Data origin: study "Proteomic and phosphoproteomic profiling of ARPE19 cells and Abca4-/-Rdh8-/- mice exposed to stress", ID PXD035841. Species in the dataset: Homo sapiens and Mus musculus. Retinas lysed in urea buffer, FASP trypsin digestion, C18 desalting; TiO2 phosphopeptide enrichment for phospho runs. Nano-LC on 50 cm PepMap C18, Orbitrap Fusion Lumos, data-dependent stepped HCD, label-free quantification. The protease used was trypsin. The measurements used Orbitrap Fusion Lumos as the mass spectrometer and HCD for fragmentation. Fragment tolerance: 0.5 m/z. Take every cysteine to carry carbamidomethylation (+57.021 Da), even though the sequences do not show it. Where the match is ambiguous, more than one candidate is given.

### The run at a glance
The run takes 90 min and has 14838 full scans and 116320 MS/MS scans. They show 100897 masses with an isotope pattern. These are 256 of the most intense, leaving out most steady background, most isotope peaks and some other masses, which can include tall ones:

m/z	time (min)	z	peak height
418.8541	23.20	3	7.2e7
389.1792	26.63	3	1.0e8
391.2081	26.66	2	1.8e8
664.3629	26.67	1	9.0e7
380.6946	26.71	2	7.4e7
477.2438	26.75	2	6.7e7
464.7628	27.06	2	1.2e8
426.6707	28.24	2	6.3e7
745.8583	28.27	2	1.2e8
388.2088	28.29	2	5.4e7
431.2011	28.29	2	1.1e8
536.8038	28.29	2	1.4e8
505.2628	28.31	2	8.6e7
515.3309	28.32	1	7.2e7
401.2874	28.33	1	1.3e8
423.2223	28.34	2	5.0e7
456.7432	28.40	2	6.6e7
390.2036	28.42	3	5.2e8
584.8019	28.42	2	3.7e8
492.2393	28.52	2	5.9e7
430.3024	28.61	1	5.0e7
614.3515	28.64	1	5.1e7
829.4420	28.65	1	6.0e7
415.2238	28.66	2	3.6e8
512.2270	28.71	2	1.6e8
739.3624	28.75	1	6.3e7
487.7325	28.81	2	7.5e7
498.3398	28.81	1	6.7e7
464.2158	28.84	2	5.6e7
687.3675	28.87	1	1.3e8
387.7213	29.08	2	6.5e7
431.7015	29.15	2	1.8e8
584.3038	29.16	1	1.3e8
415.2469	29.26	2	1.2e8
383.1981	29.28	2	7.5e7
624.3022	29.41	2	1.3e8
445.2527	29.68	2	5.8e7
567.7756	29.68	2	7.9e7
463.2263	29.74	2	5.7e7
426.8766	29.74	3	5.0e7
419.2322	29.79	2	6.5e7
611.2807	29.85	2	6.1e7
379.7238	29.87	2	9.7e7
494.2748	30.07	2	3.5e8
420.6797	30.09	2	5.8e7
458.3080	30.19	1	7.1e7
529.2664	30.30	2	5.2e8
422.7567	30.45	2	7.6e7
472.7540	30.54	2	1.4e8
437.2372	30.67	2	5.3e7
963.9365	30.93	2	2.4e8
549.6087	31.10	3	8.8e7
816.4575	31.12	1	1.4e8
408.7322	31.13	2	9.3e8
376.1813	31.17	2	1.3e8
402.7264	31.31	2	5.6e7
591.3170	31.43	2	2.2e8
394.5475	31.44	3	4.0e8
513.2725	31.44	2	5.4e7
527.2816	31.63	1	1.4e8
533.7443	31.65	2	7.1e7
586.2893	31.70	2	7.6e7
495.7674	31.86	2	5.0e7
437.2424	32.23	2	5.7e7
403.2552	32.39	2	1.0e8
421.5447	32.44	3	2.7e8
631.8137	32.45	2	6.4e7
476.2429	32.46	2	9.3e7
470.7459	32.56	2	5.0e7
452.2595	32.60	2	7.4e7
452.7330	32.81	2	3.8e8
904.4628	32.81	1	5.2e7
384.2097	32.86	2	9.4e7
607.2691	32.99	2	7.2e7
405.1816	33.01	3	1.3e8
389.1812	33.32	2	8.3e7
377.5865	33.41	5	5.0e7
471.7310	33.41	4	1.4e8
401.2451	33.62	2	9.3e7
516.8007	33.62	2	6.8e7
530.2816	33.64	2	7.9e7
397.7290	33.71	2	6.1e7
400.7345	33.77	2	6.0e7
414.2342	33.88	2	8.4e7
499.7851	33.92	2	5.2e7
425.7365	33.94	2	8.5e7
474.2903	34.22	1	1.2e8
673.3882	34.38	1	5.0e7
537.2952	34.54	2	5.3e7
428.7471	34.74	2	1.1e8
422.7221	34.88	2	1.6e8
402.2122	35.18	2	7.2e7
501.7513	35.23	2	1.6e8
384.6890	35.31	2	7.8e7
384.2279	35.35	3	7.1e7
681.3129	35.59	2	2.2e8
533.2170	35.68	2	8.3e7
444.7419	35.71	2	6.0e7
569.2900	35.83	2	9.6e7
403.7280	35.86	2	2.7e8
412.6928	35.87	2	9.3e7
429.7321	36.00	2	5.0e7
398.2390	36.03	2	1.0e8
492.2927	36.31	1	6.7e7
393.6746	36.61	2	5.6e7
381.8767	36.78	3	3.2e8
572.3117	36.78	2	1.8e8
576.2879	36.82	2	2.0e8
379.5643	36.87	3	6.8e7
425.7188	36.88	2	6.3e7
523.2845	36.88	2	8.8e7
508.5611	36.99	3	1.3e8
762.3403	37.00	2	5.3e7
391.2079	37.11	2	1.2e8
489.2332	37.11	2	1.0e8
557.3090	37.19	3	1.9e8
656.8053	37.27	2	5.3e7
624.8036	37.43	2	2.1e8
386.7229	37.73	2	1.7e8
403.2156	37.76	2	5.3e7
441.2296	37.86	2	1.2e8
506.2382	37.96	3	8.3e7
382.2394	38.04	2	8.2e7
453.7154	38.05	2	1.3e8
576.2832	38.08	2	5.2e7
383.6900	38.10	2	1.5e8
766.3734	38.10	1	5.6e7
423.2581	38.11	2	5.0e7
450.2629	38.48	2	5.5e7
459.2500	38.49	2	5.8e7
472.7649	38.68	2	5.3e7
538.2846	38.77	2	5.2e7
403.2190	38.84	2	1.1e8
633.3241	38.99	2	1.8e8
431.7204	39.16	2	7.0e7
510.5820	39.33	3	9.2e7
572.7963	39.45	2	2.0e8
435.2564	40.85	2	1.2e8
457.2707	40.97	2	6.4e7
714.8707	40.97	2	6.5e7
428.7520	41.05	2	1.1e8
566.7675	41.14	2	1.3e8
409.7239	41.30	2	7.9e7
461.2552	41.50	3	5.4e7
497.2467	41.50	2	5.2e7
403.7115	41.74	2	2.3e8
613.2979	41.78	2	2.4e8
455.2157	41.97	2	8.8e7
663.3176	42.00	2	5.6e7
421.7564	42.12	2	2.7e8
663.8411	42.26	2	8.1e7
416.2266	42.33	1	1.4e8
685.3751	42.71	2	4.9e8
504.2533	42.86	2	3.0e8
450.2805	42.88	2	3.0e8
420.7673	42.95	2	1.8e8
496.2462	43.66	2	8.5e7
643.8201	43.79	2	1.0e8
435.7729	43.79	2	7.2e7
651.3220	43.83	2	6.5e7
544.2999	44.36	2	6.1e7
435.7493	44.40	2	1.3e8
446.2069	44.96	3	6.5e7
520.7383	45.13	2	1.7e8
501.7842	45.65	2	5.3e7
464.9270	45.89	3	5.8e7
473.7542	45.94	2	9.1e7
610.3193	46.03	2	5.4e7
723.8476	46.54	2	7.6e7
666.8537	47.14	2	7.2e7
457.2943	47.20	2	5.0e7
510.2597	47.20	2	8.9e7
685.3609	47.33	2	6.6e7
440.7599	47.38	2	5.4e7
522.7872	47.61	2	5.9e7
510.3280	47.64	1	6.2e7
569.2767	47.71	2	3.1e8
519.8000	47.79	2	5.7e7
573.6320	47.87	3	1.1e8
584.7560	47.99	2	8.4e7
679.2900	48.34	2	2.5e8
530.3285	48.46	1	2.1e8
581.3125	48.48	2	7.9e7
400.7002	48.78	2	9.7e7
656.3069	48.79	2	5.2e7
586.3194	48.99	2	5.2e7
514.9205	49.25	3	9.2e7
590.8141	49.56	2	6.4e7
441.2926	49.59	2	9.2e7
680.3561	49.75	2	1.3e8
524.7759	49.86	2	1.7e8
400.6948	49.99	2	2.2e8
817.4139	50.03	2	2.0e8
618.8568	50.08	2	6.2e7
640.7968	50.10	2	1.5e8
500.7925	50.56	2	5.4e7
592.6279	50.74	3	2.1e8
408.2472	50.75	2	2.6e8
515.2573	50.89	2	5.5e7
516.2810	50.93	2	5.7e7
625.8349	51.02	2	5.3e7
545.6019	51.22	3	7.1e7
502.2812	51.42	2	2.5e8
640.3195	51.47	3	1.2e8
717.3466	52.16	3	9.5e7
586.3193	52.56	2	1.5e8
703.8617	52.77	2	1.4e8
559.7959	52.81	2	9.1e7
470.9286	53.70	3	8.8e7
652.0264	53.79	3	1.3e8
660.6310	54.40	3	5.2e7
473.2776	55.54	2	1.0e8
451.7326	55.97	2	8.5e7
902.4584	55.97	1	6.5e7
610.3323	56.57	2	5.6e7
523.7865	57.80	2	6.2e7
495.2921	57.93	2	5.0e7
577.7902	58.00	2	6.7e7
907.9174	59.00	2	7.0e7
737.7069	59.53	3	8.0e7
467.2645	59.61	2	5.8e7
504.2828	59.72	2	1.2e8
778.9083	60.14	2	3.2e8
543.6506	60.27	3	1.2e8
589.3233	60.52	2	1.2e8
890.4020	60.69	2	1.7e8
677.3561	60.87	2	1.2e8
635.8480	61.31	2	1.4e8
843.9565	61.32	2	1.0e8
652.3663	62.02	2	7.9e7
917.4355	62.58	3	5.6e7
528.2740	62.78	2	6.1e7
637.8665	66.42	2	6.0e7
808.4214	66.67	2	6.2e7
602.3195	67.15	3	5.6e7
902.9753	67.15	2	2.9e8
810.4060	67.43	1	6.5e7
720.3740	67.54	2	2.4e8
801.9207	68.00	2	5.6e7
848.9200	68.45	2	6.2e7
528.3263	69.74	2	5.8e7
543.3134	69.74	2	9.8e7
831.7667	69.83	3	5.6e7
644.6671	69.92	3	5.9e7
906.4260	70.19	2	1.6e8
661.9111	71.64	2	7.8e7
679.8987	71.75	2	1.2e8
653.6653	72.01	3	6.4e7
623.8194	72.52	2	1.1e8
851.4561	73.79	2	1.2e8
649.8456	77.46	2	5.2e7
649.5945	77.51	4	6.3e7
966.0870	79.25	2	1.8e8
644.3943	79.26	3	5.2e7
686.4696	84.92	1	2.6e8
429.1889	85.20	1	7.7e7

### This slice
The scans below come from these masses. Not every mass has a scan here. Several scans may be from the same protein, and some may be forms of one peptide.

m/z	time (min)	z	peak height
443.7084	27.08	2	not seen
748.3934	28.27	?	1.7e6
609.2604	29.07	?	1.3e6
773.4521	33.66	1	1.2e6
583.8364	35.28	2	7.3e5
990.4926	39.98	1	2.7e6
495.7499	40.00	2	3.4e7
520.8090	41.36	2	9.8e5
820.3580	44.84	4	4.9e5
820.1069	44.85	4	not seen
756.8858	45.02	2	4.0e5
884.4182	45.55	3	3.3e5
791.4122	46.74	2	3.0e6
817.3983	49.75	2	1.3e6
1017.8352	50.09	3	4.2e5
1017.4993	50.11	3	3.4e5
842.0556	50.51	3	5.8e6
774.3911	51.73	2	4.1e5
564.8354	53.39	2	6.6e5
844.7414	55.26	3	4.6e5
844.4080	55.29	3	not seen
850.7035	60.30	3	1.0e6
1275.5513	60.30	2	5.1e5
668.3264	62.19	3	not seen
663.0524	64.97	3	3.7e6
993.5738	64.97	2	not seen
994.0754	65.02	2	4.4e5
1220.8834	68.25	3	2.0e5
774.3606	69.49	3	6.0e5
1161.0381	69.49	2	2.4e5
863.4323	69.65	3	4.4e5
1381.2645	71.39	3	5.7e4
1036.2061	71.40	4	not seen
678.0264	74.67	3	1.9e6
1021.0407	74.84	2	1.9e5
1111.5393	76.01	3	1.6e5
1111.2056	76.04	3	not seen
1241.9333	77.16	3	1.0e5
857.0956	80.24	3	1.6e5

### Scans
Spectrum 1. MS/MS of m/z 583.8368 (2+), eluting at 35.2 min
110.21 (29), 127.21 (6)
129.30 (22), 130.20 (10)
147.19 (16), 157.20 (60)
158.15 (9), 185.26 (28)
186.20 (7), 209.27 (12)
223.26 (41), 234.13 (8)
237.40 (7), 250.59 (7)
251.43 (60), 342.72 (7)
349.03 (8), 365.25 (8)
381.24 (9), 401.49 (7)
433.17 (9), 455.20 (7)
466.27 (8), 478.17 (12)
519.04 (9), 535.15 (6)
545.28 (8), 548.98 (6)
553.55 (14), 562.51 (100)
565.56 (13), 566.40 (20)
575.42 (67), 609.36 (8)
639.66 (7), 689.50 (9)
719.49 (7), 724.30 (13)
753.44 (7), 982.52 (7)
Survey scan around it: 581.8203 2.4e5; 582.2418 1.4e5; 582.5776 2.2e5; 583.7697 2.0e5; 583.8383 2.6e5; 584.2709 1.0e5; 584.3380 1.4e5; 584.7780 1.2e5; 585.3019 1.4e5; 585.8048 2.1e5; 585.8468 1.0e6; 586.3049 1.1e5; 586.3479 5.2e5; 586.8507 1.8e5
Interpreted peaks: b2 (251.43), a2 (223.26), y1-H2O (129.30), y1 (147.19), b5 (565.56), b4 (478.17), y6 (689.50), y4 (545.28), b3 (365.25), b7-NH3 (719.49)
Ranked matches: {"HLNLSGNK(+43.01)IK": "probable, 85%", "anything else": "unlikely, 15%"}

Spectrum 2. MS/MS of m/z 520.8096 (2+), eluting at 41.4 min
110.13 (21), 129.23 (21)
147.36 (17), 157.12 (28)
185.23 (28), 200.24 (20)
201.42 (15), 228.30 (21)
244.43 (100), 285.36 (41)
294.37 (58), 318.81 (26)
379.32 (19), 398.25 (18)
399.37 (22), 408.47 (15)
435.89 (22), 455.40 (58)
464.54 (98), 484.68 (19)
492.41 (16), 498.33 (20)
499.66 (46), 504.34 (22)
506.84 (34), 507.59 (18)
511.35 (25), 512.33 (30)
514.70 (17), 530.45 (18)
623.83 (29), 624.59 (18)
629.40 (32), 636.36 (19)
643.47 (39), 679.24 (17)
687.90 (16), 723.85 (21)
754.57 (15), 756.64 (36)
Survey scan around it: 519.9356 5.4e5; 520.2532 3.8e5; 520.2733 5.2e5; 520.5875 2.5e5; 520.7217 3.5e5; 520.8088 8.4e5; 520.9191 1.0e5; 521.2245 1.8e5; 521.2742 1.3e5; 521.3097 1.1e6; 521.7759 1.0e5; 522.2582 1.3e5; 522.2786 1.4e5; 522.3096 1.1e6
Interpreted peaks: y2 (244.43), b3 (285.36), y5 (643.47), y6 (756.64), b2 (157.12), b5 (511.35), a2 or y1-H2O (129.23), b4 (398.25), y4 (530.45), y1 (147.36)
Ranked matches: {"VGQLLK(+43.01)DPK": "probable, 90%"}

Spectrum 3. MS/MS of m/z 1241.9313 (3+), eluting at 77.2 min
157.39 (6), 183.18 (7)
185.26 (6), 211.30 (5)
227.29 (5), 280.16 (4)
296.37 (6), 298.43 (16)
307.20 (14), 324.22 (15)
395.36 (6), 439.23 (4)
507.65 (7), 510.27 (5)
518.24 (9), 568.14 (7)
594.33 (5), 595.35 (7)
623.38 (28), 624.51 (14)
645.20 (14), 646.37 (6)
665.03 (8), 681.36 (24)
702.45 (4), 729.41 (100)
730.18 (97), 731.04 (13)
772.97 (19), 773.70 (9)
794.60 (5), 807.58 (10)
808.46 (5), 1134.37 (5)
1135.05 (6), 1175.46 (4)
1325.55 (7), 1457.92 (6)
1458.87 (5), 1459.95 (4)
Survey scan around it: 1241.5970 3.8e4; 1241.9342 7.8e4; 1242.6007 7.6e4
Interpreted peaks: y13++ (729.41), b6 (623.38), y6 (681.36), y14++ (772.97), b6 13C (624.51), y2 (307.20), b8 (807.58), y10++ (568.14), a6 (595.35), y13 (1457.92), y5 (594.33), y7 (794.60), b8 13C (808.46), b5 (510.27), b7-H2O (702.45)
Ranked matches: {"APMPLLPSPPPPEPESSEDPISPPEPQDLSSSICK picked at isotope +1": "probable, 85%", "anything else": "unlikely, 15%"}

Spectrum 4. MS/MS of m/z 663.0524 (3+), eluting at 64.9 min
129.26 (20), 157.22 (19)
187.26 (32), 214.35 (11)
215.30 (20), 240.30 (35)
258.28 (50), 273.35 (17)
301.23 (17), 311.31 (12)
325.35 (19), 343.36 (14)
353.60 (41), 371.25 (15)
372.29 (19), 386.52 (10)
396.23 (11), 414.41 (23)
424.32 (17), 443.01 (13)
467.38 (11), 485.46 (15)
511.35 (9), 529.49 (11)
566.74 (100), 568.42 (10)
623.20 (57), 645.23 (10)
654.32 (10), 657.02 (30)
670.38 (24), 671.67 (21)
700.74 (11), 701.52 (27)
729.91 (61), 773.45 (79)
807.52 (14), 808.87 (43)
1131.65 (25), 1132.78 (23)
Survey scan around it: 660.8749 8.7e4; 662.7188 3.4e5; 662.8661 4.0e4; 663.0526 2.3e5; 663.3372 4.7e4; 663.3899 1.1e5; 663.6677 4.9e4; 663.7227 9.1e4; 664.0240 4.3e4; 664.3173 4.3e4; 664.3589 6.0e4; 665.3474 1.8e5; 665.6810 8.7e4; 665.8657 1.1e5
Interpreted peaks: y10++ (566.74), y15++ (773.45), y14++ (729.91), y11++ (623.20), b3 (258.28), y16++ (808.87), b3-H2O (240.30), y13++ (701.52), y6 (670.38), a5 (414.41), a2 or y1-H2O (129.26), b2 (157.22), b5-H2O (424.32), b4 (371.25), a4 (343.36), y7 (807.52), b6 (529.49), b7-H2O (568.42), b6-H2O (511.35)
Ranked matches: {"GVTIASGGVLPN(+0.98)IHPELLAK": "likely, 75%", "GVTIASGGVLPNIHPELLAK picked at isotope +1": "unlikely, 5%", "anything else": "unlikely, 20%"}

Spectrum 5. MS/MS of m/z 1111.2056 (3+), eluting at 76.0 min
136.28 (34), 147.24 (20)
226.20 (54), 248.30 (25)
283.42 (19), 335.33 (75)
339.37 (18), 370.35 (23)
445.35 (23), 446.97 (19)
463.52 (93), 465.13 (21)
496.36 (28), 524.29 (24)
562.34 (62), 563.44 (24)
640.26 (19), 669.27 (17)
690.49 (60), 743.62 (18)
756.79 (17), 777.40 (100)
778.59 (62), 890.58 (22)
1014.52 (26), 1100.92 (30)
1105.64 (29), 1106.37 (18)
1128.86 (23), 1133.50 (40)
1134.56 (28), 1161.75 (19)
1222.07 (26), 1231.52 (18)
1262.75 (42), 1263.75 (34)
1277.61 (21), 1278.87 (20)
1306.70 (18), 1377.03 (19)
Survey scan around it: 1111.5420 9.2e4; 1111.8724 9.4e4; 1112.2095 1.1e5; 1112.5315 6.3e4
Interpreted peaks: y7 (777.40), y4 (463.52), y3 (335.33), y5 (562.34), y7 13C (778.59), y6 (690.49), y11 (1262.75), y10 (1133.50), immonium Y (136.28), y11 13C (1263.75), precursor-H2O+++ (1105.64), y10 13C (1134.56), b5 (496.36), y18++ (1014.52), y2 (248.30), y5 13C (563.44), y4-H2O (445.35), b22++ (1128.86), y8 (890.58), a13 (1277.61), y1 (147.24), b7 (640.26), b26-H2O++ (1377.03)
Ranked matches: {"EASHAGSWYTASGPQLNAQLEGWLSQVQSTK": "confident, 99%"}

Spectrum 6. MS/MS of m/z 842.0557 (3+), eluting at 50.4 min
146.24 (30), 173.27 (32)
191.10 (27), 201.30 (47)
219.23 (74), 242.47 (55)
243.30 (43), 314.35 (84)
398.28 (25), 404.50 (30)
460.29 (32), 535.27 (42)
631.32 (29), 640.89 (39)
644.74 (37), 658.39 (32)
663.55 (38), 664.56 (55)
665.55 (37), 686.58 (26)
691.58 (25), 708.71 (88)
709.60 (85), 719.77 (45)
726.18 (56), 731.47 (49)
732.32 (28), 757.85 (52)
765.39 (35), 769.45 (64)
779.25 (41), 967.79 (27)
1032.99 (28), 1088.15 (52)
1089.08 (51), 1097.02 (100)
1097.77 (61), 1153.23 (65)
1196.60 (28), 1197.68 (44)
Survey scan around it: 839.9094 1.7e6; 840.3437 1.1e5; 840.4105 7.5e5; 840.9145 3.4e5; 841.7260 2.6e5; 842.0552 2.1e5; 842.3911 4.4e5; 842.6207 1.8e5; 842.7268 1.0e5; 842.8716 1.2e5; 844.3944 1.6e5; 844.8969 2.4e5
Interpreted peaks: y11++ (708.71), b2 (219.23), y18++ (1153.23), y18+++ (769.45), y5 (664.56), y17+++ (731.47), y4 (535.27), y6 (779.25), y12++ (765.39), b4 (460.29), y10-H2O++ (631.32), y19++ (1196.60), y15++ (967.79), a2 (191.10)
Ranked matches: {"MSIQEYELIHQDKEDESCLR picked at isotope +1": "probable, 90%"}

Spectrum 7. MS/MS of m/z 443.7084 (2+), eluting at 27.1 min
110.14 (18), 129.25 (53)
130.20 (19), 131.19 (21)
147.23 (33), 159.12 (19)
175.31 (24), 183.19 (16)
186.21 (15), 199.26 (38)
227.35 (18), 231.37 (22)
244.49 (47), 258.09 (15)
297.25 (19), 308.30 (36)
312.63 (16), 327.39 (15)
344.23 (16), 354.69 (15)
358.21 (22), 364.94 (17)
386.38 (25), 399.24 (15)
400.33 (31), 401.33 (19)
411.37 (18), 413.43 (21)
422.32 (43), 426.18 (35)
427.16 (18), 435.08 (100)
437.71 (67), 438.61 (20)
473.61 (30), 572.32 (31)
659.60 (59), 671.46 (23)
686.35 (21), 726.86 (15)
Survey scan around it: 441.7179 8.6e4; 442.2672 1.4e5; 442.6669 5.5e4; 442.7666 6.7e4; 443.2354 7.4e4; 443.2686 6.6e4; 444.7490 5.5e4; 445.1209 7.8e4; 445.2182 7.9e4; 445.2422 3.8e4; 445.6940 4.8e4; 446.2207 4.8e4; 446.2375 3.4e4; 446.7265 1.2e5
Interpreted peaks: precursor-H2O++ (435.08), y4 (400.33), y6 (572.32), y1 (175.31), y8 (686.35), b4-H2O (297.25), b2-H2O (183.19), b3 (258.09)
Ranked matches: {"EAGGGDAGPR": "probable, 90%"}

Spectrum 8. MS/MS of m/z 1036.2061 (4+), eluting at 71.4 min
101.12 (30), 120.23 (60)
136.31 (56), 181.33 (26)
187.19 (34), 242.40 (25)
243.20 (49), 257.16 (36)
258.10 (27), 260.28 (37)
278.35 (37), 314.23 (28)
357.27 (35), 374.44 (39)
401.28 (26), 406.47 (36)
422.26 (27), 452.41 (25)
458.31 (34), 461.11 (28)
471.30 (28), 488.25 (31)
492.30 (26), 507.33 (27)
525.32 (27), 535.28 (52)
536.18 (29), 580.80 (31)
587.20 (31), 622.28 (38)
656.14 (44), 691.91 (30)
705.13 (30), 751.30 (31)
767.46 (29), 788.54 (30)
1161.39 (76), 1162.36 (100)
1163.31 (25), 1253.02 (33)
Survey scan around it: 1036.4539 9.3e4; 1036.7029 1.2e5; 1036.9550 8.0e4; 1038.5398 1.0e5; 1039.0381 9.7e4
Interpreted peaks: y11 (1161.39), immonium F (120.23), immonium Y (136.31), b4 (535.28), y3 (374.44), b5 (622.28), b2 (278.35), y2 (260.28), b3 (406.47), y4 (488.25), b6-H2O (767.46), y4-NH3 (471.30), a4 (507.33), y2-H2O (242.40)
Ranked matches: {"YNQESYGSSGGYSQQANLGPTSDEFGQQPSGPTSFNNQI": "possible, 60%", "anything else": "possible, 40%"}

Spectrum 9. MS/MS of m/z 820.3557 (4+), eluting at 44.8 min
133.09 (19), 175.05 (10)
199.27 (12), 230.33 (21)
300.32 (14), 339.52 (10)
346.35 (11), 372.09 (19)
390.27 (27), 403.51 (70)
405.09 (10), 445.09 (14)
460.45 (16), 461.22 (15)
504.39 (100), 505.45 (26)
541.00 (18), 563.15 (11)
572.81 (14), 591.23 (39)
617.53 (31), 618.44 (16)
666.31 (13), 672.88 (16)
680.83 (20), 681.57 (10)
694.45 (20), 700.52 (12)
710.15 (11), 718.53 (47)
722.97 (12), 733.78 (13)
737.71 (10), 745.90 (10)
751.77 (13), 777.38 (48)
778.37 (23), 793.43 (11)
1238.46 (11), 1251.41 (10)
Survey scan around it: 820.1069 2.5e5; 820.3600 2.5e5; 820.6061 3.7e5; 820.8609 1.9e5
Interpreted peaks: y5 (504.39), y4 (403.51), y7 (777.38), y14++ (718.53), y11++ (591.23), y6 (617.53), y5 13C (505.45), y7 13C (778.37), a3 (230.33), y9++ (460.45), y6 13C (618.44), b9++ (445.09), y3 (346.35), b14++ (793.43), y1 (175.05), b23++ (1251.41)
Ranked matches: {"AADAHVDAHYYEQNEQPTGTCAACITGGNR picked at isotope +1": "likely, 70%", "anything else": "unlikely, 30%"}

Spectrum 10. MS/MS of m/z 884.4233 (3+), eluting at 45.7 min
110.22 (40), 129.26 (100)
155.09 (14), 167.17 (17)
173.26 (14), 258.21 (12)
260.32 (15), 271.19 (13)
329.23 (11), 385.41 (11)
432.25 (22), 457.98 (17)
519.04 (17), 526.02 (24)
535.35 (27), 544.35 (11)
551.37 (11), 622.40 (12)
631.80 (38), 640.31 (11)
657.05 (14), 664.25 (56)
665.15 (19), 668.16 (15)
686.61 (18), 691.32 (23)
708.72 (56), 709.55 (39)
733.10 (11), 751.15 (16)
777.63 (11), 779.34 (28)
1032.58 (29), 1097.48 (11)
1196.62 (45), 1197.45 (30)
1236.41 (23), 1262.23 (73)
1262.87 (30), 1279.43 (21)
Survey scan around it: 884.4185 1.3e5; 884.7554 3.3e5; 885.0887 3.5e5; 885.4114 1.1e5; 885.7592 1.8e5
Interpreted peaks: y20++ (1262.23), y5 (664.25), y11++ (708.72), y19++ (1196.62), immonium H (110.22), y16++ (1032.58), y6 (779.34), y4 (535.35), y10 (1279.43), y5 13C (665.15), y8++ (519.04), b12++ (751.15), b2 (260.32), y2-NH3 (271.19), y10++ (640.31), b3-H2O (329.23)
Ranked matches: {"KMSIQEYELIHQDKEDESCLR": "confident, 99%"}

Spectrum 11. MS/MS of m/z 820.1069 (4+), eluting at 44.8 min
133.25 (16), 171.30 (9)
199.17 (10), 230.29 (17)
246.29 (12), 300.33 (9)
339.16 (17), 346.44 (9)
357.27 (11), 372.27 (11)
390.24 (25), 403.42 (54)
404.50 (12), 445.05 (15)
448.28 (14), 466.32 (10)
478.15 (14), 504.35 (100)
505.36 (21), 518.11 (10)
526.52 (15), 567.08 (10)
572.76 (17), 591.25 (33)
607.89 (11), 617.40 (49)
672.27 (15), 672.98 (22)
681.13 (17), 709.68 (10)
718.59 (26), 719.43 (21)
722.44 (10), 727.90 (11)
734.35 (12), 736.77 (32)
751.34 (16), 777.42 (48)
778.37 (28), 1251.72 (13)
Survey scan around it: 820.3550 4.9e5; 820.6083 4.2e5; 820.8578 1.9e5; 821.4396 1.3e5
Interpreted peaks: y5 (504.35), y4 (403.42), y6 (617.40), y7 (777.42), y11++ (591.25), b13++ (736.77), y7 13C (778.37), y14++ (718.59), y5 13C (505.36), b18+++ (681.13), b8 (751.34), b10++ (526.52), b9++ (445.05), b12++ (672.27), b5-H2O (448.28), y4 13C (404.50), b11++ (607.89), b5 (466.32)
Ranked matches: {"AADAHVDAHYYEQNEQPTGTCAACITGGNR": "confident, 99%"}

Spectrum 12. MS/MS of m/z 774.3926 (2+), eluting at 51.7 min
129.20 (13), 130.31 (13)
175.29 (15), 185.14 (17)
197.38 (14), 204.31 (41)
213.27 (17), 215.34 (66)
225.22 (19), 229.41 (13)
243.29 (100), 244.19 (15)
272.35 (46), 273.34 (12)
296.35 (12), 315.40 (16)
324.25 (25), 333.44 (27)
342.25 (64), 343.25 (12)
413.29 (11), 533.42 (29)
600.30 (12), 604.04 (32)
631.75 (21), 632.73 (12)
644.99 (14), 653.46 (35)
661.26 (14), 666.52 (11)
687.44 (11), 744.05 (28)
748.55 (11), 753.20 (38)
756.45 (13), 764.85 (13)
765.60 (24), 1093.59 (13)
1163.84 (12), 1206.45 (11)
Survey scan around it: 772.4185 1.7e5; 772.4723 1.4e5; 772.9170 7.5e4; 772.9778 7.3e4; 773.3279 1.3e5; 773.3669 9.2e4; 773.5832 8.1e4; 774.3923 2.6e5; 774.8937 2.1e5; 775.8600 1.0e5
Interpreted peaks: b2 (243.29), a2 (215.34), b3 (342.25), y2 (204.31), y11++ (653.46), y10++ (604.04), y5 (533.42), y3 (333.44), b3-H2O (324.25), precursor-H2O++ (765.60), b2-H2O (225.22), y1-H2O (129.20), y9 (1093.59), b6-H2O (666.52), y6-NH3 (687.44)
Ranked matches: {"ELVLDNCK(+43.01)SIEGK": "probable, 85%", "anything else": "unlikely, 15%"}

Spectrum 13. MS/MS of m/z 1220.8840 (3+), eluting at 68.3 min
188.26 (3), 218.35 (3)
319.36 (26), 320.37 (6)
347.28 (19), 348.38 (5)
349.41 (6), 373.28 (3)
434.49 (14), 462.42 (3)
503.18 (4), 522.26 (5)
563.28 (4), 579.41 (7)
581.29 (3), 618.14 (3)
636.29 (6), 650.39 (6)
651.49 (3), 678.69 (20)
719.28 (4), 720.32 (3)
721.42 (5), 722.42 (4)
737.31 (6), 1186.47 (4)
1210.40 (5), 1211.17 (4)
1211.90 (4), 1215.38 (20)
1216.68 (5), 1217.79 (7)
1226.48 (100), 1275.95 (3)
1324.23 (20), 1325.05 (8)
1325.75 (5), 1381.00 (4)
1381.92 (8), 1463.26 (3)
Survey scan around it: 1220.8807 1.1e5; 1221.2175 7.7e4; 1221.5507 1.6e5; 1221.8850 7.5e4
Interpreted peaks: y24++ (1226.48), y26++ (1324.23), b2 (347.28), b3 or y8++ (434.49), y3 (349.41), b6 (737.31), b5 (636.29), y7 (721.42), b10 (1210.40), b6-H2O (719.28), y5 (563.28), b4-H2O (503.18), y2 (218.35), b5-H2O (618.14), y4 (462.42)
Ranked matches: {"CWSSDTYNPVPGVMHGVPSSN(+0.98)NYQGGFGTTLMAK": "unlikely, 30%", "CWSSDTYNPVPGVMHGVPSSNN(+0.98)YQGGFGTTLMAK": "unlikely, 30%", "CWSSDTYNPVPGVMHGVPSSNNYQ(+0.98)GGFGTTLMAK": "unlikely, 15%", "CWSSDTYNPVPGVMHGVPSSNNYQGGFGTTLMAK picked at isotope +1": "unlikely, 5%", "anything else": "unlikely, 20%"}

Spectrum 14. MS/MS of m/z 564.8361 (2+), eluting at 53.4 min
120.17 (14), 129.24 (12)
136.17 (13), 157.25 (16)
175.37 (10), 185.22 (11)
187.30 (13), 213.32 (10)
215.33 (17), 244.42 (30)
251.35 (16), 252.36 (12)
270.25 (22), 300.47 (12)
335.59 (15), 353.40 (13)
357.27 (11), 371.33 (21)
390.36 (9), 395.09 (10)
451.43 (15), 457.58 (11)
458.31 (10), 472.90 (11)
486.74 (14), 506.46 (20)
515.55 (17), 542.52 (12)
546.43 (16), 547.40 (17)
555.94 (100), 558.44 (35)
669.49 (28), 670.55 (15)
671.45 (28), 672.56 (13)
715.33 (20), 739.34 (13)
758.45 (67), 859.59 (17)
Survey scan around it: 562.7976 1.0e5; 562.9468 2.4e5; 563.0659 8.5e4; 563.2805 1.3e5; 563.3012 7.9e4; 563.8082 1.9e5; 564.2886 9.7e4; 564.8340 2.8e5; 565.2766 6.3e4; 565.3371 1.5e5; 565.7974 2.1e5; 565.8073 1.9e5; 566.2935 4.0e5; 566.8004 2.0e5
Interpreted peaks: precursor-H2O++ (555.94), y7 (758.45), y5 (558.44), y2 (244.42), y6 (671.45), b3 (270.25), b4 (371.33), y10++ (515.55), y8 (859.59), b2 (157.25), b4-H2O (353.40), y6 13C (672.56), a2 or y1-H2O (129.24), y3 (357.27), b5 (458.31)
Ranked matches: {"VGLTSISNLPK": "confident, 99%"}

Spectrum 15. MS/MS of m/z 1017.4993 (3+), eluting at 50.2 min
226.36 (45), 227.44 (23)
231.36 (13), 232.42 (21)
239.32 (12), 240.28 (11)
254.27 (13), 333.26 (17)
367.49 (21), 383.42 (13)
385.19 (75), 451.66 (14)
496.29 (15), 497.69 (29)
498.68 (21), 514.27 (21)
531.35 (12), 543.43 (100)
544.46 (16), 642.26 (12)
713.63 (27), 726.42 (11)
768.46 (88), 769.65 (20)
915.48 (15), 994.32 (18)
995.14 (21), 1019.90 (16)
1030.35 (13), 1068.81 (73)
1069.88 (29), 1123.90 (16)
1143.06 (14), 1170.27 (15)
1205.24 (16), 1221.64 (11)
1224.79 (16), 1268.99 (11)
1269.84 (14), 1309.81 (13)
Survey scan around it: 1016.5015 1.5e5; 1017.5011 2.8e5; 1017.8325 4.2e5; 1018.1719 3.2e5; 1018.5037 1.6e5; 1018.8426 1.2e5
Interpreted peaks: y5 (543.43), y7 (768.46), b4 (385.19), y21++ (1068.81), b7 (713.63), y2 (232.42), b5 (514.27), y7 13C (769.65), y3 (333.26), y20++ or b21-H2O++ (1019.90), y24++ (1205.24), y5 13C (544.46), y11 (1224.79), b9 (915.48), b5-H2O (496.29), b6 (642.26), y25++ (1268.99)
Ranked matches: {"LGLTEQASDPKPGASTEGSTEPEPQPLTGR": "probable, 90%"}

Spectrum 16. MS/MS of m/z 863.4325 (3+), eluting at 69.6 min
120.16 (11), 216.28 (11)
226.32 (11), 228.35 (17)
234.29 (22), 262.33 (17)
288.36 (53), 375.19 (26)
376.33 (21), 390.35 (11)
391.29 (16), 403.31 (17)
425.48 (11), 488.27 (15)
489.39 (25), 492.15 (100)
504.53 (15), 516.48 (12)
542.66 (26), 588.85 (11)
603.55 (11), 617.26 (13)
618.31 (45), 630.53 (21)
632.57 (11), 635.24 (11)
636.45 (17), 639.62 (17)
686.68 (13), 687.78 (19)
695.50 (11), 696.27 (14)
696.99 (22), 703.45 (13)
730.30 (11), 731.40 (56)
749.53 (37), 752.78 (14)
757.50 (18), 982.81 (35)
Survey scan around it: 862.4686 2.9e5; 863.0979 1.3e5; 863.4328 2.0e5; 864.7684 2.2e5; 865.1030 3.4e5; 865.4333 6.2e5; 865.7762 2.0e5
Interpreted peaks: y8++ (492.15), y2 (288.36), y8 (982.81), y9++ (542.66), a2 (234.29), b10-H2O++ (630.53), y6 (757.50), y3 (403.31), b2 (262.33), b10++ (639.62), y4 (516.48), b9++ (588.85), immonium F (120.16), b3 (425.48)
Ranked matches: {"NFYNEHEEITNLTPQQLIDLR picked at isotope +1": "probable, 90%"}

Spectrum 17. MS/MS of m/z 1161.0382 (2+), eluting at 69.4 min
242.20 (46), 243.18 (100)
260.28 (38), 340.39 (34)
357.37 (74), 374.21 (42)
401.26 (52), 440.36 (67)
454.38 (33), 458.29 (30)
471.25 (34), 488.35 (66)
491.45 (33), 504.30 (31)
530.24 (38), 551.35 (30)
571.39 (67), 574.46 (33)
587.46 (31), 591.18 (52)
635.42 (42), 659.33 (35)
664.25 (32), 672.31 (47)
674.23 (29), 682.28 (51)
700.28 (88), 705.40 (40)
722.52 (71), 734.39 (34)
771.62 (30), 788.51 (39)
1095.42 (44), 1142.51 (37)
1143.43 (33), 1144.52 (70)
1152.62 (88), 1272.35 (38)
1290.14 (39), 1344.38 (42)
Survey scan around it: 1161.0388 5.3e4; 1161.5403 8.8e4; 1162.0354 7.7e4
Interpreted peaks: b7 (700.28), y6 (722.52), b6 (571.39), y4 (488.35), y2-H2O (242.20), y3 (374.21), y5 (635.42), y2 (260.28)
Ranked matches: {"LGPTSDEFGQQPSGPTSFNNQI": "probable, 90%"}

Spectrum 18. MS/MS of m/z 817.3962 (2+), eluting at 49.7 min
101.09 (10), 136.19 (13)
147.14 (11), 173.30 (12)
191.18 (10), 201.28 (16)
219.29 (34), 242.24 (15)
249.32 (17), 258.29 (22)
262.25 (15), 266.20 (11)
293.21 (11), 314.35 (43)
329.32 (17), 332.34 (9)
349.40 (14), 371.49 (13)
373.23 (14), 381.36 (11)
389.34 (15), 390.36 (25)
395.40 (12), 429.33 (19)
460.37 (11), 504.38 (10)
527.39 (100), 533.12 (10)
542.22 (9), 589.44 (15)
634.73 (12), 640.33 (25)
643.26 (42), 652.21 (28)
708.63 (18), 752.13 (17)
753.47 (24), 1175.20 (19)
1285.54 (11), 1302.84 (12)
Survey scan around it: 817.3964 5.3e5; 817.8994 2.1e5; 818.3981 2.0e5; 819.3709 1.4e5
Interpreted peaks: y4 (527.39), b3-H2O (314.35), y10-H2O++ (643.26), b2 (219.29), y10++ (652.21), y3 (390.36), y5 (640.33), y6 (753.47), y11++ (708.63), y12++ (752.13), b2-H2O (201.28), y2 (262.25), b5 (589.44), y3-NH3 (373.23), immonium Y (136.19), y10 (1302.84), b4 (460.37), y1 (147.14), a2 (191.18), b3 (332.34)
Ranked matches: {"MSIQEYELIHQDK": "confident, 99%"}

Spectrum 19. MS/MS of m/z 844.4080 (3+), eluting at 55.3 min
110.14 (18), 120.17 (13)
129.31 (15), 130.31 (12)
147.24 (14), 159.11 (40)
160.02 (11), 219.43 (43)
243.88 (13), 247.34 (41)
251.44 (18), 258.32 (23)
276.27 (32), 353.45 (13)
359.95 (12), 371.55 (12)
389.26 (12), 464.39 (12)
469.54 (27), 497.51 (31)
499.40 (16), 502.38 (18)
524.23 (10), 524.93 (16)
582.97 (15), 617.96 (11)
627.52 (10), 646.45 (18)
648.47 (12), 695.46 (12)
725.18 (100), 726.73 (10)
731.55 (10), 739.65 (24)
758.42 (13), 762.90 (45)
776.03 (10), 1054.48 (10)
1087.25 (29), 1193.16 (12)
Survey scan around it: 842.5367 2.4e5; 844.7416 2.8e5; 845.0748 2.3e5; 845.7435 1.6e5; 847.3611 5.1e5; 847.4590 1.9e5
Interpreted peaks: a2 (219.43), b2 (247.34), immonium W (159.11), y2 (276.27), b4 (497.51), y12++ (739.65), y2-H2O (258.32), immonium H (110.14), y4 (502.38), y11++ (646.45), y8++ (524.93), y1-H2O (129.31), y1 (147.24), immonium F (120.17), y3 (389.26), y10++ (617.96), b9 (1054.48)
Ranked matches: {"FVIHCNSPVWGADKCEELLEK": "confident, 99%"}

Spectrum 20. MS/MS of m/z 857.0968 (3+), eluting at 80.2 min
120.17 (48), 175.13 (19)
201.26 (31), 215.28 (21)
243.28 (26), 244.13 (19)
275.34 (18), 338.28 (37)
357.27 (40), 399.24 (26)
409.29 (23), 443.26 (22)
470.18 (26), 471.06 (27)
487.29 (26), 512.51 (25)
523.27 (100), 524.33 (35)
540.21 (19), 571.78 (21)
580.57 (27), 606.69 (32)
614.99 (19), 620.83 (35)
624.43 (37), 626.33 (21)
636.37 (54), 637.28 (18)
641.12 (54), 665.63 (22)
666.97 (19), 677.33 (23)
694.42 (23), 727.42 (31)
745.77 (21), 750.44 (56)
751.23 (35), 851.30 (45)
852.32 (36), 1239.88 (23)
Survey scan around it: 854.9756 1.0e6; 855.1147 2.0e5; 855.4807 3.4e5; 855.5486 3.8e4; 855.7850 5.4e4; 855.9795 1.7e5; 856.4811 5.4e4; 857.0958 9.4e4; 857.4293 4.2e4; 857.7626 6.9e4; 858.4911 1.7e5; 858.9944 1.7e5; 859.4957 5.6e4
Interpreted peaks: y4 (523.27), y6 (750.44), y5 (636.37), immonium F (120.17), b3 (357.27), y2 (338.28), b5-NH3 (624.43), y4 13C (524.33), b4 (470.18), b2 (243.28), y11++ (677.33), y3 (409.29), a2 (215.28), b12++ (745.77), y1 (175.13), y9++ (540.21), y5 13C (637.28)
Ranked matches: {"LENLK(+43.01)SLDLFNCEVTNLNAYR": "probable, 90%"}

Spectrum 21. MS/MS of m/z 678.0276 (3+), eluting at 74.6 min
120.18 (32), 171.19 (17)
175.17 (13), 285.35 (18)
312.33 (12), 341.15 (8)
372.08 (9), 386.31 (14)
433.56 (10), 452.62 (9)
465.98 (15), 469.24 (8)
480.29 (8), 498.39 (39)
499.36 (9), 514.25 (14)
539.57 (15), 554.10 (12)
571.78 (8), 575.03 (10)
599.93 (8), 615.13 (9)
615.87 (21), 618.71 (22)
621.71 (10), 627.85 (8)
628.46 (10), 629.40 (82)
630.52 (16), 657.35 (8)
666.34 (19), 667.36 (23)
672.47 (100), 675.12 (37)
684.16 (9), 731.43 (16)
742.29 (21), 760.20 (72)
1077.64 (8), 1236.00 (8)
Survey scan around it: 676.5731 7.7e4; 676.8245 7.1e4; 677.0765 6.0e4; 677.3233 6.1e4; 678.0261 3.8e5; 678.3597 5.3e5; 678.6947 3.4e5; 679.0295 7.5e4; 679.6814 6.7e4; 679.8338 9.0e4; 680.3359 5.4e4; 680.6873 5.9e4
Interpreted peaks: precursor-H2O+++ (672.47), y5 (629.40), y14++ (760.20), y4 (498.39), y12++ (675.12), immonium F (120.18), b7-NH3 (667.36), y11++ (618.71), b3 (285.35), b2 (171.19), y5 13C (630.52), y13++ (731.43), y8++ (465.98), y9++ (539.57), b4 (386.31), b5 (514.25), y1 (175.17), y2 (312.33), y10++ (575.03), y17+++ (621.71), y6++ (372.08), y4 13C (499.36), y9 (1077.64), b10-H2O++ (469.24), y4-H2O (480.29)
Ranked matches: {"LGNTQGIISAFSTIMSVHR": "confident, 99%"}

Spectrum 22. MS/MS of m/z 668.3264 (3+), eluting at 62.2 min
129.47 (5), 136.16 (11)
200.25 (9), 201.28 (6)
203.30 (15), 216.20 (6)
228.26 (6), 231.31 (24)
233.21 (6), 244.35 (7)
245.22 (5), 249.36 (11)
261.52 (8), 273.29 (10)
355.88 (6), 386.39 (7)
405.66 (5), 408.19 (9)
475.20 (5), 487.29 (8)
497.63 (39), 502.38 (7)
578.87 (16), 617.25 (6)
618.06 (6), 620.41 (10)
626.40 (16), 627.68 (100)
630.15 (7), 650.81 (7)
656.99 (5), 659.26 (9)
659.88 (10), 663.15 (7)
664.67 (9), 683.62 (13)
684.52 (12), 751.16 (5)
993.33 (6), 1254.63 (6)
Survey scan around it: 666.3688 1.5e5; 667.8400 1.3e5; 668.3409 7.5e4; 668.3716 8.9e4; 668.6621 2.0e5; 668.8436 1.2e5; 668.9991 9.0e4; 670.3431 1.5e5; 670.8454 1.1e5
Interpreted peaks: y11++ (627.68), y6 (683.62), immonium Y (136.16), b2 (200.25), y2 (261.52), y2-NH3 (244.35), b4 (386.39), y5-H2O (502.38), y8++ (475.20)
Ranked matches: {"AKADAEYYAAHKYATSNK picked at isotope +1": "unlikely, 20%", "AKADAEYYAAHKYATSN(+0.98)K": "unlikely, 10%", "anything else": "likely, 70%"}

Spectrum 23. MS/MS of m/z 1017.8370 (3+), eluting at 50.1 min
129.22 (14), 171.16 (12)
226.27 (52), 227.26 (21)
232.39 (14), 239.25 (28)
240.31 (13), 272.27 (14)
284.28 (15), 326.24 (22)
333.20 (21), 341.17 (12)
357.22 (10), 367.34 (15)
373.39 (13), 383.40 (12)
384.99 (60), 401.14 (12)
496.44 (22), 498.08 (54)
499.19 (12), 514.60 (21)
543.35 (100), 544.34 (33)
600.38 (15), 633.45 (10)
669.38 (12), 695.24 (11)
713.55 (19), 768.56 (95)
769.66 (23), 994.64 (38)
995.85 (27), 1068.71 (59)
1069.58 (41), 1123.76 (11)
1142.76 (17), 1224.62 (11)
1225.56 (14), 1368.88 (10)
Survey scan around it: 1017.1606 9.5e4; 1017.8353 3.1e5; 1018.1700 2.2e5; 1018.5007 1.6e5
Interpreted peaks: y5 (543.35), y7 (768.56), y7++ (384.99), y21++ (1068.71), y9++ (498.08), y9 (994.64), y5 13C (544.34), y7 13C (769.66), b5-H2O (496.44), y3 (333.20), b5 (514.60), b7 (713.55), b4-H2O (367.34), b3 (284.28), y5++ (272.27), y2 (232.39), b2 (171.16), y10 (1123.76), y11 (1224.62), y13 (1368.88), b7++ or a4 (357.22)
Ranked matches: {"LGLTEQASDPKPGASTEGSTEPEPQPLTGR picked at isotope +1": "probable, 90%"}

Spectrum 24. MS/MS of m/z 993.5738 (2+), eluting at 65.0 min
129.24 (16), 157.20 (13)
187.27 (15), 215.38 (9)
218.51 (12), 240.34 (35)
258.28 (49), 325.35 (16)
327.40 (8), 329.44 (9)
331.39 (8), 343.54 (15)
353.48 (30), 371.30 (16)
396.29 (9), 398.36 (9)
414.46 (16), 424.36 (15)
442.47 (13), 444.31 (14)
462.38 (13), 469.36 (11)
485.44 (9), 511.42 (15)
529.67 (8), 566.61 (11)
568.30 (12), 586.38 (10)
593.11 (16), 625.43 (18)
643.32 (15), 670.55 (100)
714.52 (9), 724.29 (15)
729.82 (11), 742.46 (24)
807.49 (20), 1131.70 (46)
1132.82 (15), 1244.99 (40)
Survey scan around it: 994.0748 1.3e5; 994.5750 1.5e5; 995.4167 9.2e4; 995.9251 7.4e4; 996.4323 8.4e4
Interpreted peaks: y6 (670.55), b3 (258.28), y10 (1131.70), y11 (1244.99), b3-H2O (240.34), b4-H2O (353.48), b9 (742.46), y7 (807.49), b8-H2O (625.43), a2 or y1-H2O (129.24), a5 (414.46), b4 (371.30), b5-H2O (424.36), b6-H2O (511.42), b8 (643.32), y10 13C (1132.82), b9-H2O (724.29), y4 (444.31), b5 (442.47), b2 (157.20), b7-H2O (568.30), y14++ (729.82), y10++ (566.61), b7 (586.38), a9 (714.52), y3 (331.39), b6 (529.67)
Ranked matches: {"GVTIASGGVLPNIHPELLAK": "confident, 99%"}

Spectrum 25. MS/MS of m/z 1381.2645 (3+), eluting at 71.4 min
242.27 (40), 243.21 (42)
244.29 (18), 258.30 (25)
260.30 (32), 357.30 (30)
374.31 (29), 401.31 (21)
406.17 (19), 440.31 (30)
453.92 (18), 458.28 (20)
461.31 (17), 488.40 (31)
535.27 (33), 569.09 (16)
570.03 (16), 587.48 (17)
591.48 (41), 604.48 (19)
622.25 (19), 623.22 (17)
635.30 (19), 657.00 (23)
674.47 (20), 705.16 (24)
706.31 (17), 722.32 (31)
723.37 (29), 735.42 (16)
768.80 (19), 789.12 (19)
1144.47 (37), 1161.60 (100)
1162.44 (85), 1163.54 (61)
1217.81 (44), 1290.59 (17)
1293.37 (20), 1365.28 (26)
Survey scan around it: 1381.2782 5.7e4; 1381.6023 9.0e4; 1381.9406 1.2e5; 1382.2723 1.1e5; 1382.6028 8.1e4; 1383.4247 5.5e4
Relative to scan 17, the neutral mass is about 1820.71 Da heavier. The peaks in common include that scan's y2, y3, y4, y5 and y6.
Interpreted peaks: y11 (1161.60), y11 13C (1162.44), y2-NH3 (243.21), y2-H2O (242.27), b4 (535.27), y2 (260.30), y4 (488.40), y6 (722.32), y3 (374.31), b12 (1293.37), b5 (622.25), y5 (635.30), b3 (406.17)
Ranked matches: {"YNQESYGSSGGYSQQANLGPTSDEFGQQPSGPTSFNNQI": "probable, 90%"}

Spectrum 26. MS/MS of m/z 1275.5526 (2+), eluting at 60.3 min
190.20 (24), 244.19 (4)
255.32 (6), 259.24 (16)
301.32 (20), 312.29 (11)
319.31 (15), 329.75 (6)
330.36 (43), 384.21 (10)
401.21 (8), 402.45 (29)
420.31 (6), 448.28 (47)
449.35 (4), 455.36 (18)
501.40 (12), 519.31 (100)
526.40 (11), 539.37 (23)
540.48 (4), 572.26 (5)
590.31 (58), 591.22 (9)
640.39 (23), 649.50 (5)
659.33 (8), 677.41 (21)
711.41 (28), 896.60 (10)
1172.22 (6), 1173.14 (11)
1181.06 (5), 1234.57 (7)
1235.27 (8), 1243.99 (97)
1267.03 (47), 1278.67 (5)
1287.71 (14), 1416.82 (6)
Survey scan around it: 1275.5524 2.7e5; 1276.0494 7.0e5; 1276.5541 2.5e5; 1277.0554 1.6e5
Interpreted peaks: b4 (519.31), b5 (590.31), b3 (448.28), precursor-H2O++ (1267.03), y4 (402.45), y7 (711.41), b1 (190.20), y6 (640.39), y5 (539.37), b6 (677.41), y3 (301.32), b2 (319.31), y12 (1287.71), b4-H2O (501.40), y9 (896.60), b5 13C (591.22), b6-H2O (659.33), y13 (1416.82), y22-H2O++ (1172.22), a3 (420.31), b5-H2O (572.26), a6 (649.50), y22++ (1181.06), y2 (244.19), b3 13C (449.35), y5 13C (540.48)
Ranked matches: {"(+42.01)-M(+15.99)EEAASQSLEEDFEGQATHTGPK": "confident, 99%"}

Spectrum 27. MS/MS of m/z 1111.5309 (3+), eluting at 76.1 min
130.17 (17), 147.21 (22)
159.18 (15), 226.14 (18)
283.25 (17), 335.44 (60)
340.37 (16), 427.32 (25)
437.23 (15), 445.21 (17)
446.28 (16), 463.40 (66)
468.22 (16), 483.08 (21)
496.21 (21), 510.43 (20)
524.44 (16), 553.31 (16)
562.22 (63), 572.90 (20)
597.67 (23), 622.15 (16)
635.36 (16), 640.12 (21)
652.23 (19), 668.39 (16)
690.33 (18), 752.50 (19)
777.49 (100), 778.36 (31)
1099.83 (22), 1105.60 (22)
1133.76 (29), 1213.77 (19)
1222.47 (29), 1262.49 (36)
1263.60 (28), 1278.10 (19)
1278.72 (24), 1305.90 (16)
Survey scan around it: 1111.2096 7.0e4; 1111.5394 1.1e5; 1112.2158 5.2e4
Interpreted peaks: y7 (777.49), y4 (463.40), y5 (562.22), y3 (335.44), y11 (1262.49), y7 13C (778.36), b23++ (1222.47), y10 (1133.76), y11 13C (1263.60), b24++ (1278.72), precursor-H2O+++ (1105.60), y1 (147.21), b7 (640.12), b5 (496.21), y13++ (752.50), y6 (690.33), y1-NH3 (130.17), y4-H2O (445.21), b6 (553.31), b7-H2O (622.15), a5 (468.22), immonium W (159.18)
Ranked matches: {"EASHAGSWYTASGPQLN(+0.98)AQLEGWLSQVQSTK": "unlikely, 30%", "EASHAGSWYTASGPQLNAQLEGWLSQVQSTK picked at isotope +1": "unlikely, 20%", "EASHAGSWYTASGPQ(+0.98)LNAQLEGWLSQVQSTK": "unlikely, 20%", "EASHAGSWYTASGPQLNAQ(+0.98)LEGWLSQVQSTK": "unlikely, 15%", "anything else": "unlikely, 15%"}

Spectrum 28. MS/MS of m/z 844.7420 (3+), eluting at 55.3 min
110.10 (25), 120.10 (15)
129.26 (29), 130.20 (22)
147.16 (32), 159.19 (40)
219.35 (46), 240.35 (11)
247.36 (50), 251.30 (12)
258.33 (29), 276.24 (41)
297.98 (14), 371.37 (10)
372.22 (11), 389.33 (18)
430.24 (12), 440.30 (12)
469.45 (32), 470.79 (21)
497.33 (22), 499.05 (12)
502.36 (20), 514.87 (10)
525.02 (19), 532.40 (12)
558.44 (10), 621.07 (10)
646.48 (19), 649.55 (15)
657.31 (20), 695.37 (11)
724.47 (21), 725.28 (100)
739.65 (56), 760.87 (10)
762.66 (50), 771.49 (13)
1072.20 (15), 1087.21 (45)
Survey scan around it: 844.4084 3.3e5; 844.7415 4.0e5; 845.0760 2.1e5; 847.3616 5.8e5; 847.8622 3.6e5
Interpreted peaks: y12++ (739.65), y19+++ (762.66), b2 (247.36), y2 (276.24), immonium W (159.19), y1 (147.16), immonium H (110.10), b4 (497.33), y4 (502.36), b5 (657.31), y11++ (646.48), y8++ (525.02), y3 (389.33), immonium F (120.10), b11++ (649.55), b18++ (1072.20), b6 (771.49), y3-NH3 (372.22), y3-H2O (371.37), b10++ (621.07)
Ranked matches: {"FVIHCNSPVWGADKCEELLEK picked at isotope +1": "probable, 85%", "anything else": "unlikely, 15%"}

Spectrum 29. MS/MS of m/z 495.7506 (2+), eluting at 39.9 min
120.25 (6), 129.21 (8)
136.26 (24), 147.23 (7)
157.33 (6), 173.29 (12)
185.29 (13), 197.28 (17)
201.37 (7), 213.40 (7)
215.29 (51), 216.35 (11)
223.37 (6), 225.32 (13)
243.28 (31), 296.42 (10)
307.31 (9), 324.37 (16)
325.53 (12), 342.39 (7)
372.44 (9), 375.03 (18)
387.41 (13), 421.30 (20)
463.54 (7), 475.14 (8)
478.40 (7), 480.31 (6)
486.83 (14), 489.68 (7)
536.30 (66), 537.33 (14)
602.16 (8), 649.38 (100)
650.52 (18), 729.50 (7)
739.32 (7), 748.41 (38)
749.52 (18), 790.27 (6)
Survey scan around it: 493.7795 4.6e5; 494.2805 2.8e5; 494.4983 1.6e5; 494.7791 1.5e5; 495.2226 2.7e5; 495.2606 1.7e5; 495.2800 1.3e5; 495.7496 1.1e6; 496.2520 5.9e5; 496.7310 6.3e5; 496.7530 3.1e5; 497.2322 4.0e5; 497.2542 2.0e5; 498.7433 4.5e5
Relative to scan 12, the neutral mass is about 557.28 Da lighter. Recurring here: that scan's b2 and b3. Moved by the same mass, divided by the ion's charge: scan 12's y9 to 536.30 (y4 here), y11++ to 375.03 (y6++ here).
Interpreted peaks: y5 (649.38), y4 (536.30), a2 (215.29), y6 (748.41), b2 (243.28), y3 (421.30), y6 13C (749.52), y5 13C (650.52), y6++ (375.03), b3-H2O (324.37), y4 13C (537.33), precursor-H2O++ (486.83), b2-H2O (225.32), y2 (307.31), y1-H2O (129.21), b3 (342.39), y1 (147.23)
Ranked matches: {"ELVLDNCK": "confident, 99%"}

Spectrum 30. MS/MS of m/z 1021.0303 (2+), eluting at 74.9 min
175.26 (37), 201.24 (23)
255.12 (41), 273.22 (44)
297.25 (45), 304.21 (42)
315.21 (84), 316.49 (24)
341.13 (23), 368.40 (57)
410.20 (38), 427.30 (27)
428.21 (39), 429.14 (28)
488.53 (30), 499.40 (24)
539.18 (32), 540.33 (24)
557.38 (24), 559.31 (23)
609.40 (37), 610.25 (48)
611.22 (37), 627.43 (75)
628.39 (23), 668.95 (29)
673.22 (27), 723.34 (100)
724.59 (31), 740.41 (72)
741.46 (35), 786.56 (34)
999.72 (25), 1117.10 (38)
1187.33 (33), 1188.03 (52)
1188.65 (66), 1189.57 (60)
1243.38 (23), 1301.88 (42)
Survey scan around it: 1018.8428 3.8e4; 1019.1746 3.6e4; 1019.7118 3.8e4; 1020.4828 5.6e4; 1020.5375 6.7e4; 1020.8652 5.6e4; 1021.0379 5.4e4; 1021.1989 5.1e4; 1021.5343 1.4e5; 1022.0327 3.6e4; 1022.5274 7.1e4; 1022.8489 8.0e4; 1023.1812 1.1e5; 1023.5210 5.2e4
Interpreted peaks: b7-H2O (723.34), b3 (315.21), b6-H2O (610.25), b3-H2O (297.25), y2 (304.21), b4 (428.21), b4-H2O (410.20), y1 (175.26), y7 (786.56), b5-H2O (539.18), y4 (488.53), y6 (673.22), y10-H2O++ (499.40), b5 (557.38), y5 (559.31), b2 (201.24)
Ranked matches: {"EANLQ(+0.98)ALIATGGDINAAIER": "possible, 60%", "anything else": "possible, 40%"}

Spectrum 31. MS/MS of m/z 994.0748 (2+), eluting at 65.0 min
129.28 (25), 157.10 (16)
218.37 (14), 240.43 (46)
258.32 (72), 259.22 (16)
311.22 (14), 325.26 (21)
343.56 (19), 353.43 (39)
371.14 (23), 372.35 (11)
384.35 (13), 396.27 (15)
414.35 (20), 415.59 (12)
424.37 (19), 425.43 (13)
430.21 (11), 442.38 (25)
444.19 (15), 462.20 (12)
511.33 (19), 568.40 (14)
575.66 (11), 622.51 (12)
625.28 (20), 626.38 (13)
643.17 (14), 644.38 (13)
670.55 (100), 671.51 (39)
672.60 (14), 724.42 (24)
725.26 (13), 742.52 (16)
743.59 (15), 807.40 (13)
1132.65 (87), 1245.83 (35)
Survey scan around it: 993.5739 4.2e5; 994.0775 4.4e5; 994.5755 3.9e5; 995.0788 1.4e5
Relative to scan 24, this peptide measures about 1.00 Da heavier. Shared peaks include that scan's b2, b3, b4, b5, b9, y4, y6 and y7.
Interpreted peaks: y6 (670.55), y10 (1132.65), b3 (258.32), y6 13C (671.51), b4-H2O (353.43), y11 (1245.83), a2 or y1-H2O (129.28), b5 (442.38), b9-H2O (724.42), b4 (371.14), a5 (414.35), b8-H2O (625.28), b5-H2O (424.37), b6-H2O (511.33), b9 (742.52), b2 (157.10), y4 (444.19), b7-H2O (568.40), y2 (218.37), b9-H2O 13C (725.26), y7 (807.40)
Ranked matches: {"GVTIASGGVLPN(+0.98)IHPELLAK": "likely, 75%", "GVTIASGGVLPNIHPELLAK picked at isotope +1": "unlikely, 10%", "anything else": "unlikely, 15%"}

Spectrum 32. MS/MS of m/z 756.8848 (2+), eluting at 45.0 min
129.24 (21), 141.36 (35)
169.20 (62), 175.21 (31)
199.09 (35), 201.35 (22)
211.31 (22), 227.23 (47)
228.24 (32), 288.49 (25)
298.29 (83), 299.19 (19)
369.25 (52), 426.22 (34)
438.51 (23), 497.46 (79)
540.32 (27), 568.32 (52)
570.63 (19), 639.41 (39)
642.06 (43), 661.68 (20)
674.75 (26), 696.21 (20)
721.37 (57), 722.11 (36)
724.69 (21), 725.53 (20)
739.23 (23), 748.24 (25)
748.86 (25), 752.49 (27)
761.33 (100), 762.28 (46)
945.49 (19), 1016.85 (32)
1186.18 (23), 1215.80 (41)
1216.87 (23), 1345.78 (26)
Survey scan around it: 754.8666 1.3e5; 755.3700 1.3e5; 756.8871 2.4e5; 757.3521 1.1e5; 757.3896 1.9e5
Interpreted peaks: y6 (761.33), b3 (298.29), b5 (497.46), b2 (169.20), y13++ (721.37), b6 (568.32), b4 (369.25), y6 13C (762.28), y11 (1215.80), b7 (639.41), a2 (141.36), y9 (1016.85), y1 (175.21), a6 (540.32), b8 (752.49), y2 (288.49), precursor-NH3++ (748.86), precursor-H2O++ (748.24), y11 13C (1216.87), y8 (945.49)
Ranked matches: {"APEAQAAISQEELR": "confident, 99%"}

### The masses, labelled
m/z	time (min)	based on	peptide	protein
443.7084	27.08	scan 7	EAGGGDAGPR	Hspa12a
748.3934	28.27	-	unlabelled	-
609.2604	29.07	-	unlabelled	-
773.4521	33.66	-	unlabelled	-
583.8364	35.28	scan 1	HLNLSGNK(+43.01)IK	Anp32a (or a close relative)
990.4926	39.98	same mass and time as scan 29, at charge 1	ELVLDNCK	Anp32a (or a close relative)
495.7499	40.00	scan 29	ELVLDNCK	Anp32a (or a close relative)
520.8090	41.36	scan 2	VGQLLK(+43.01)DPK	Atp5po
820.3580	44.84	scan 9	AADAHVDAHYYEQNEQPTGTCAACITGGNR picked at isotope +1 (uncertain)	Adk, if the peptide is right
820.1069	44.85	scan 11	AADAHVDAHYYEQNEQPTGTCAACITGGNR	Adk
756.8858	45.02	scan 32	APEAQAAISQEELR	Vsx2
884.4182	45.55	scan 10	KMSIQEYELIHQDKEDESCLR	Pdc
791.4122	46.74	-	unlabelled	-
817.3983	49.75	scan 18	MSIQEYELIHQDK	Pdc
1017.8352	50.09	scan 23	LGLTEQASDPKPGASTEGSTEPEPQPLTGR picked at isotope +1	Terf2ip
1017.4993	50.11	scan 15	LGLTEQASDPKPGASTEGSTEPEPQPLTGR	Terf2ip
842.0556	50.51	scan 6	MSIQEYELIHQDKEDESCLR picked at isotope +1	Pdc
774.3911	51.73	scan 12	ELVLDNCK(+43.01)SIEGK	Anp32a
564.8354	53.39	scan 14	VGLTSISNLPK	Anp32a
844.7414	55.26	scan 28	FVIHCNSPVWGADKCEELLEK picked at isotope +1	Macroh2a1
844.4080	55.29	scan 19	FVIHCNSPVWGADKCEELLEK	Macroh2a1
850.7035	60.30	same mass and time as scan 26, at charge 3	(+42.01)-M(+15.99)EEAASQSLEEDFEGQATHTGPK	Pdc
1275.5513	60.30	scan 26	(+42.01)-M(+15.99)EEAASQSLEEDFEGQATHTGPK	Pdc
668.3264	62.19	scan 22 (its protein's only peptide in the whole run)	AKADAEYYAAHKYATSNK picked at isotope +1 (only a guess)	Erlin1, if the peptide is right (rests on one peptide)
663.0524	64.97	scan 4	GVTIASGGVLPN(+0.98)IHPELLAK (uncertain)	Macroh2a1, if the peptide is right
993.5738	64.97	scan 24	GVTIASGGVLPNIHPELLAK	Macroh2a1
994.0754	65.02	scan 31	GVTIASGGVLPN(+0.98)IHPELLAK (uncertain)	Macroh2a1
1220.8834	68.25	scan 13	CWSSDTYNPVPGVMHGVPSSN(+0.98)NYQGGFGTTLMAK (modification uncertain)	Hibadh
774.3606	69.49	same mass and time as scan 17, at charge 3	LGPTSDEFGQQPSGPTSFNNQI	Synpr (or a close relative)
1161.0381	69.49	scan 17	LGPTSDEFGQQPSGPTSFNNQI	Synpr (or a close relative)
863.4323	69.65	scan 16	NFYNEHEEITNLTPQQLIDLR picked at isotope +1	Ddx42
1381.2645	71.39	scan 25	YNQESYGSSGGYSQQANLGPTSDEFGQQPSGPTSFNNQI	Synpr (or a close relative)
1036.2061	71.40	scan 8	YNQESYGSSGGYSQQANLGPTSDEFGQQPSGPTSFNNQI (uncertain)	Synpr (or a close relative), if the peptide is right
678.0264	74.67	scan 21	LGNTQGIISAFSTIMSVHR	Atp5po
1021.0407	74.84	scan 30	EANLQ(+0.98)ALIATGGDINAAIER (uncertain)	Ubqln1 (or a close relative), if the peptide is right
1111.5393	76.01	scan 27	EASHAGSWYTASGPQLN(+0.98)AQLEGWLSQVQSTK (modification uncertain)	Memo1
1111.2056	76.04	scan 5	EASHAGSWYTASGPQLNAQLEGWLSQVQSTK	Memo1
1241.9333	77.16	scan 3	APMPLLPSPPPPEPESSEDPISPPEPQDLSSSICK picked at isotope +1	Mecp2
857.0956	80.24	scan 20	LENLK(+43.01)SLDLFNCEVTNLNAYR	Anp32a

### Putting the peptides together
- Scans 1, 12, 14, 20 and 29: 5 peptides of Acidic leucine-rich nuclear phosphoprotein 32 family member A (Anp32a, O35381). These scans cover residues 21-33, 52-62, 92-101 and 112-132 of its 247 residues. 2 of the peptides could also come from a close relative.
- Scans 2 and 21: 2 peptides of ATP synthase peripheral stalk subunit OSCP, mitochondrial (Atp5po, Q9DB20). These scans cover residues 65-73 and 118-136 of its 213 residues.
- Scans 6, 10, 18 and 26: 4 peptides of Phosducin (Pdc, Q9QW08). These scans cover residues 1-23 and 69-89 of its 244 residues.
- Scans 17 and 25: 2 peptides of Isoform 2 of Synaptoporin (Synpr, Q8BGN8-2). These scans cover residues 247-285 of its 285 residues. Each could also come from a close relative. Scan 8 may belong here too.
- Scans 19, 24, 28 and 31: 2 peptides of Core histone macro-H2A.1 (Macroh2a1, Q9QZQ8). These scans cover residues 97-116 and 269-289 of its 369 residues. Scan 4 may belong here too.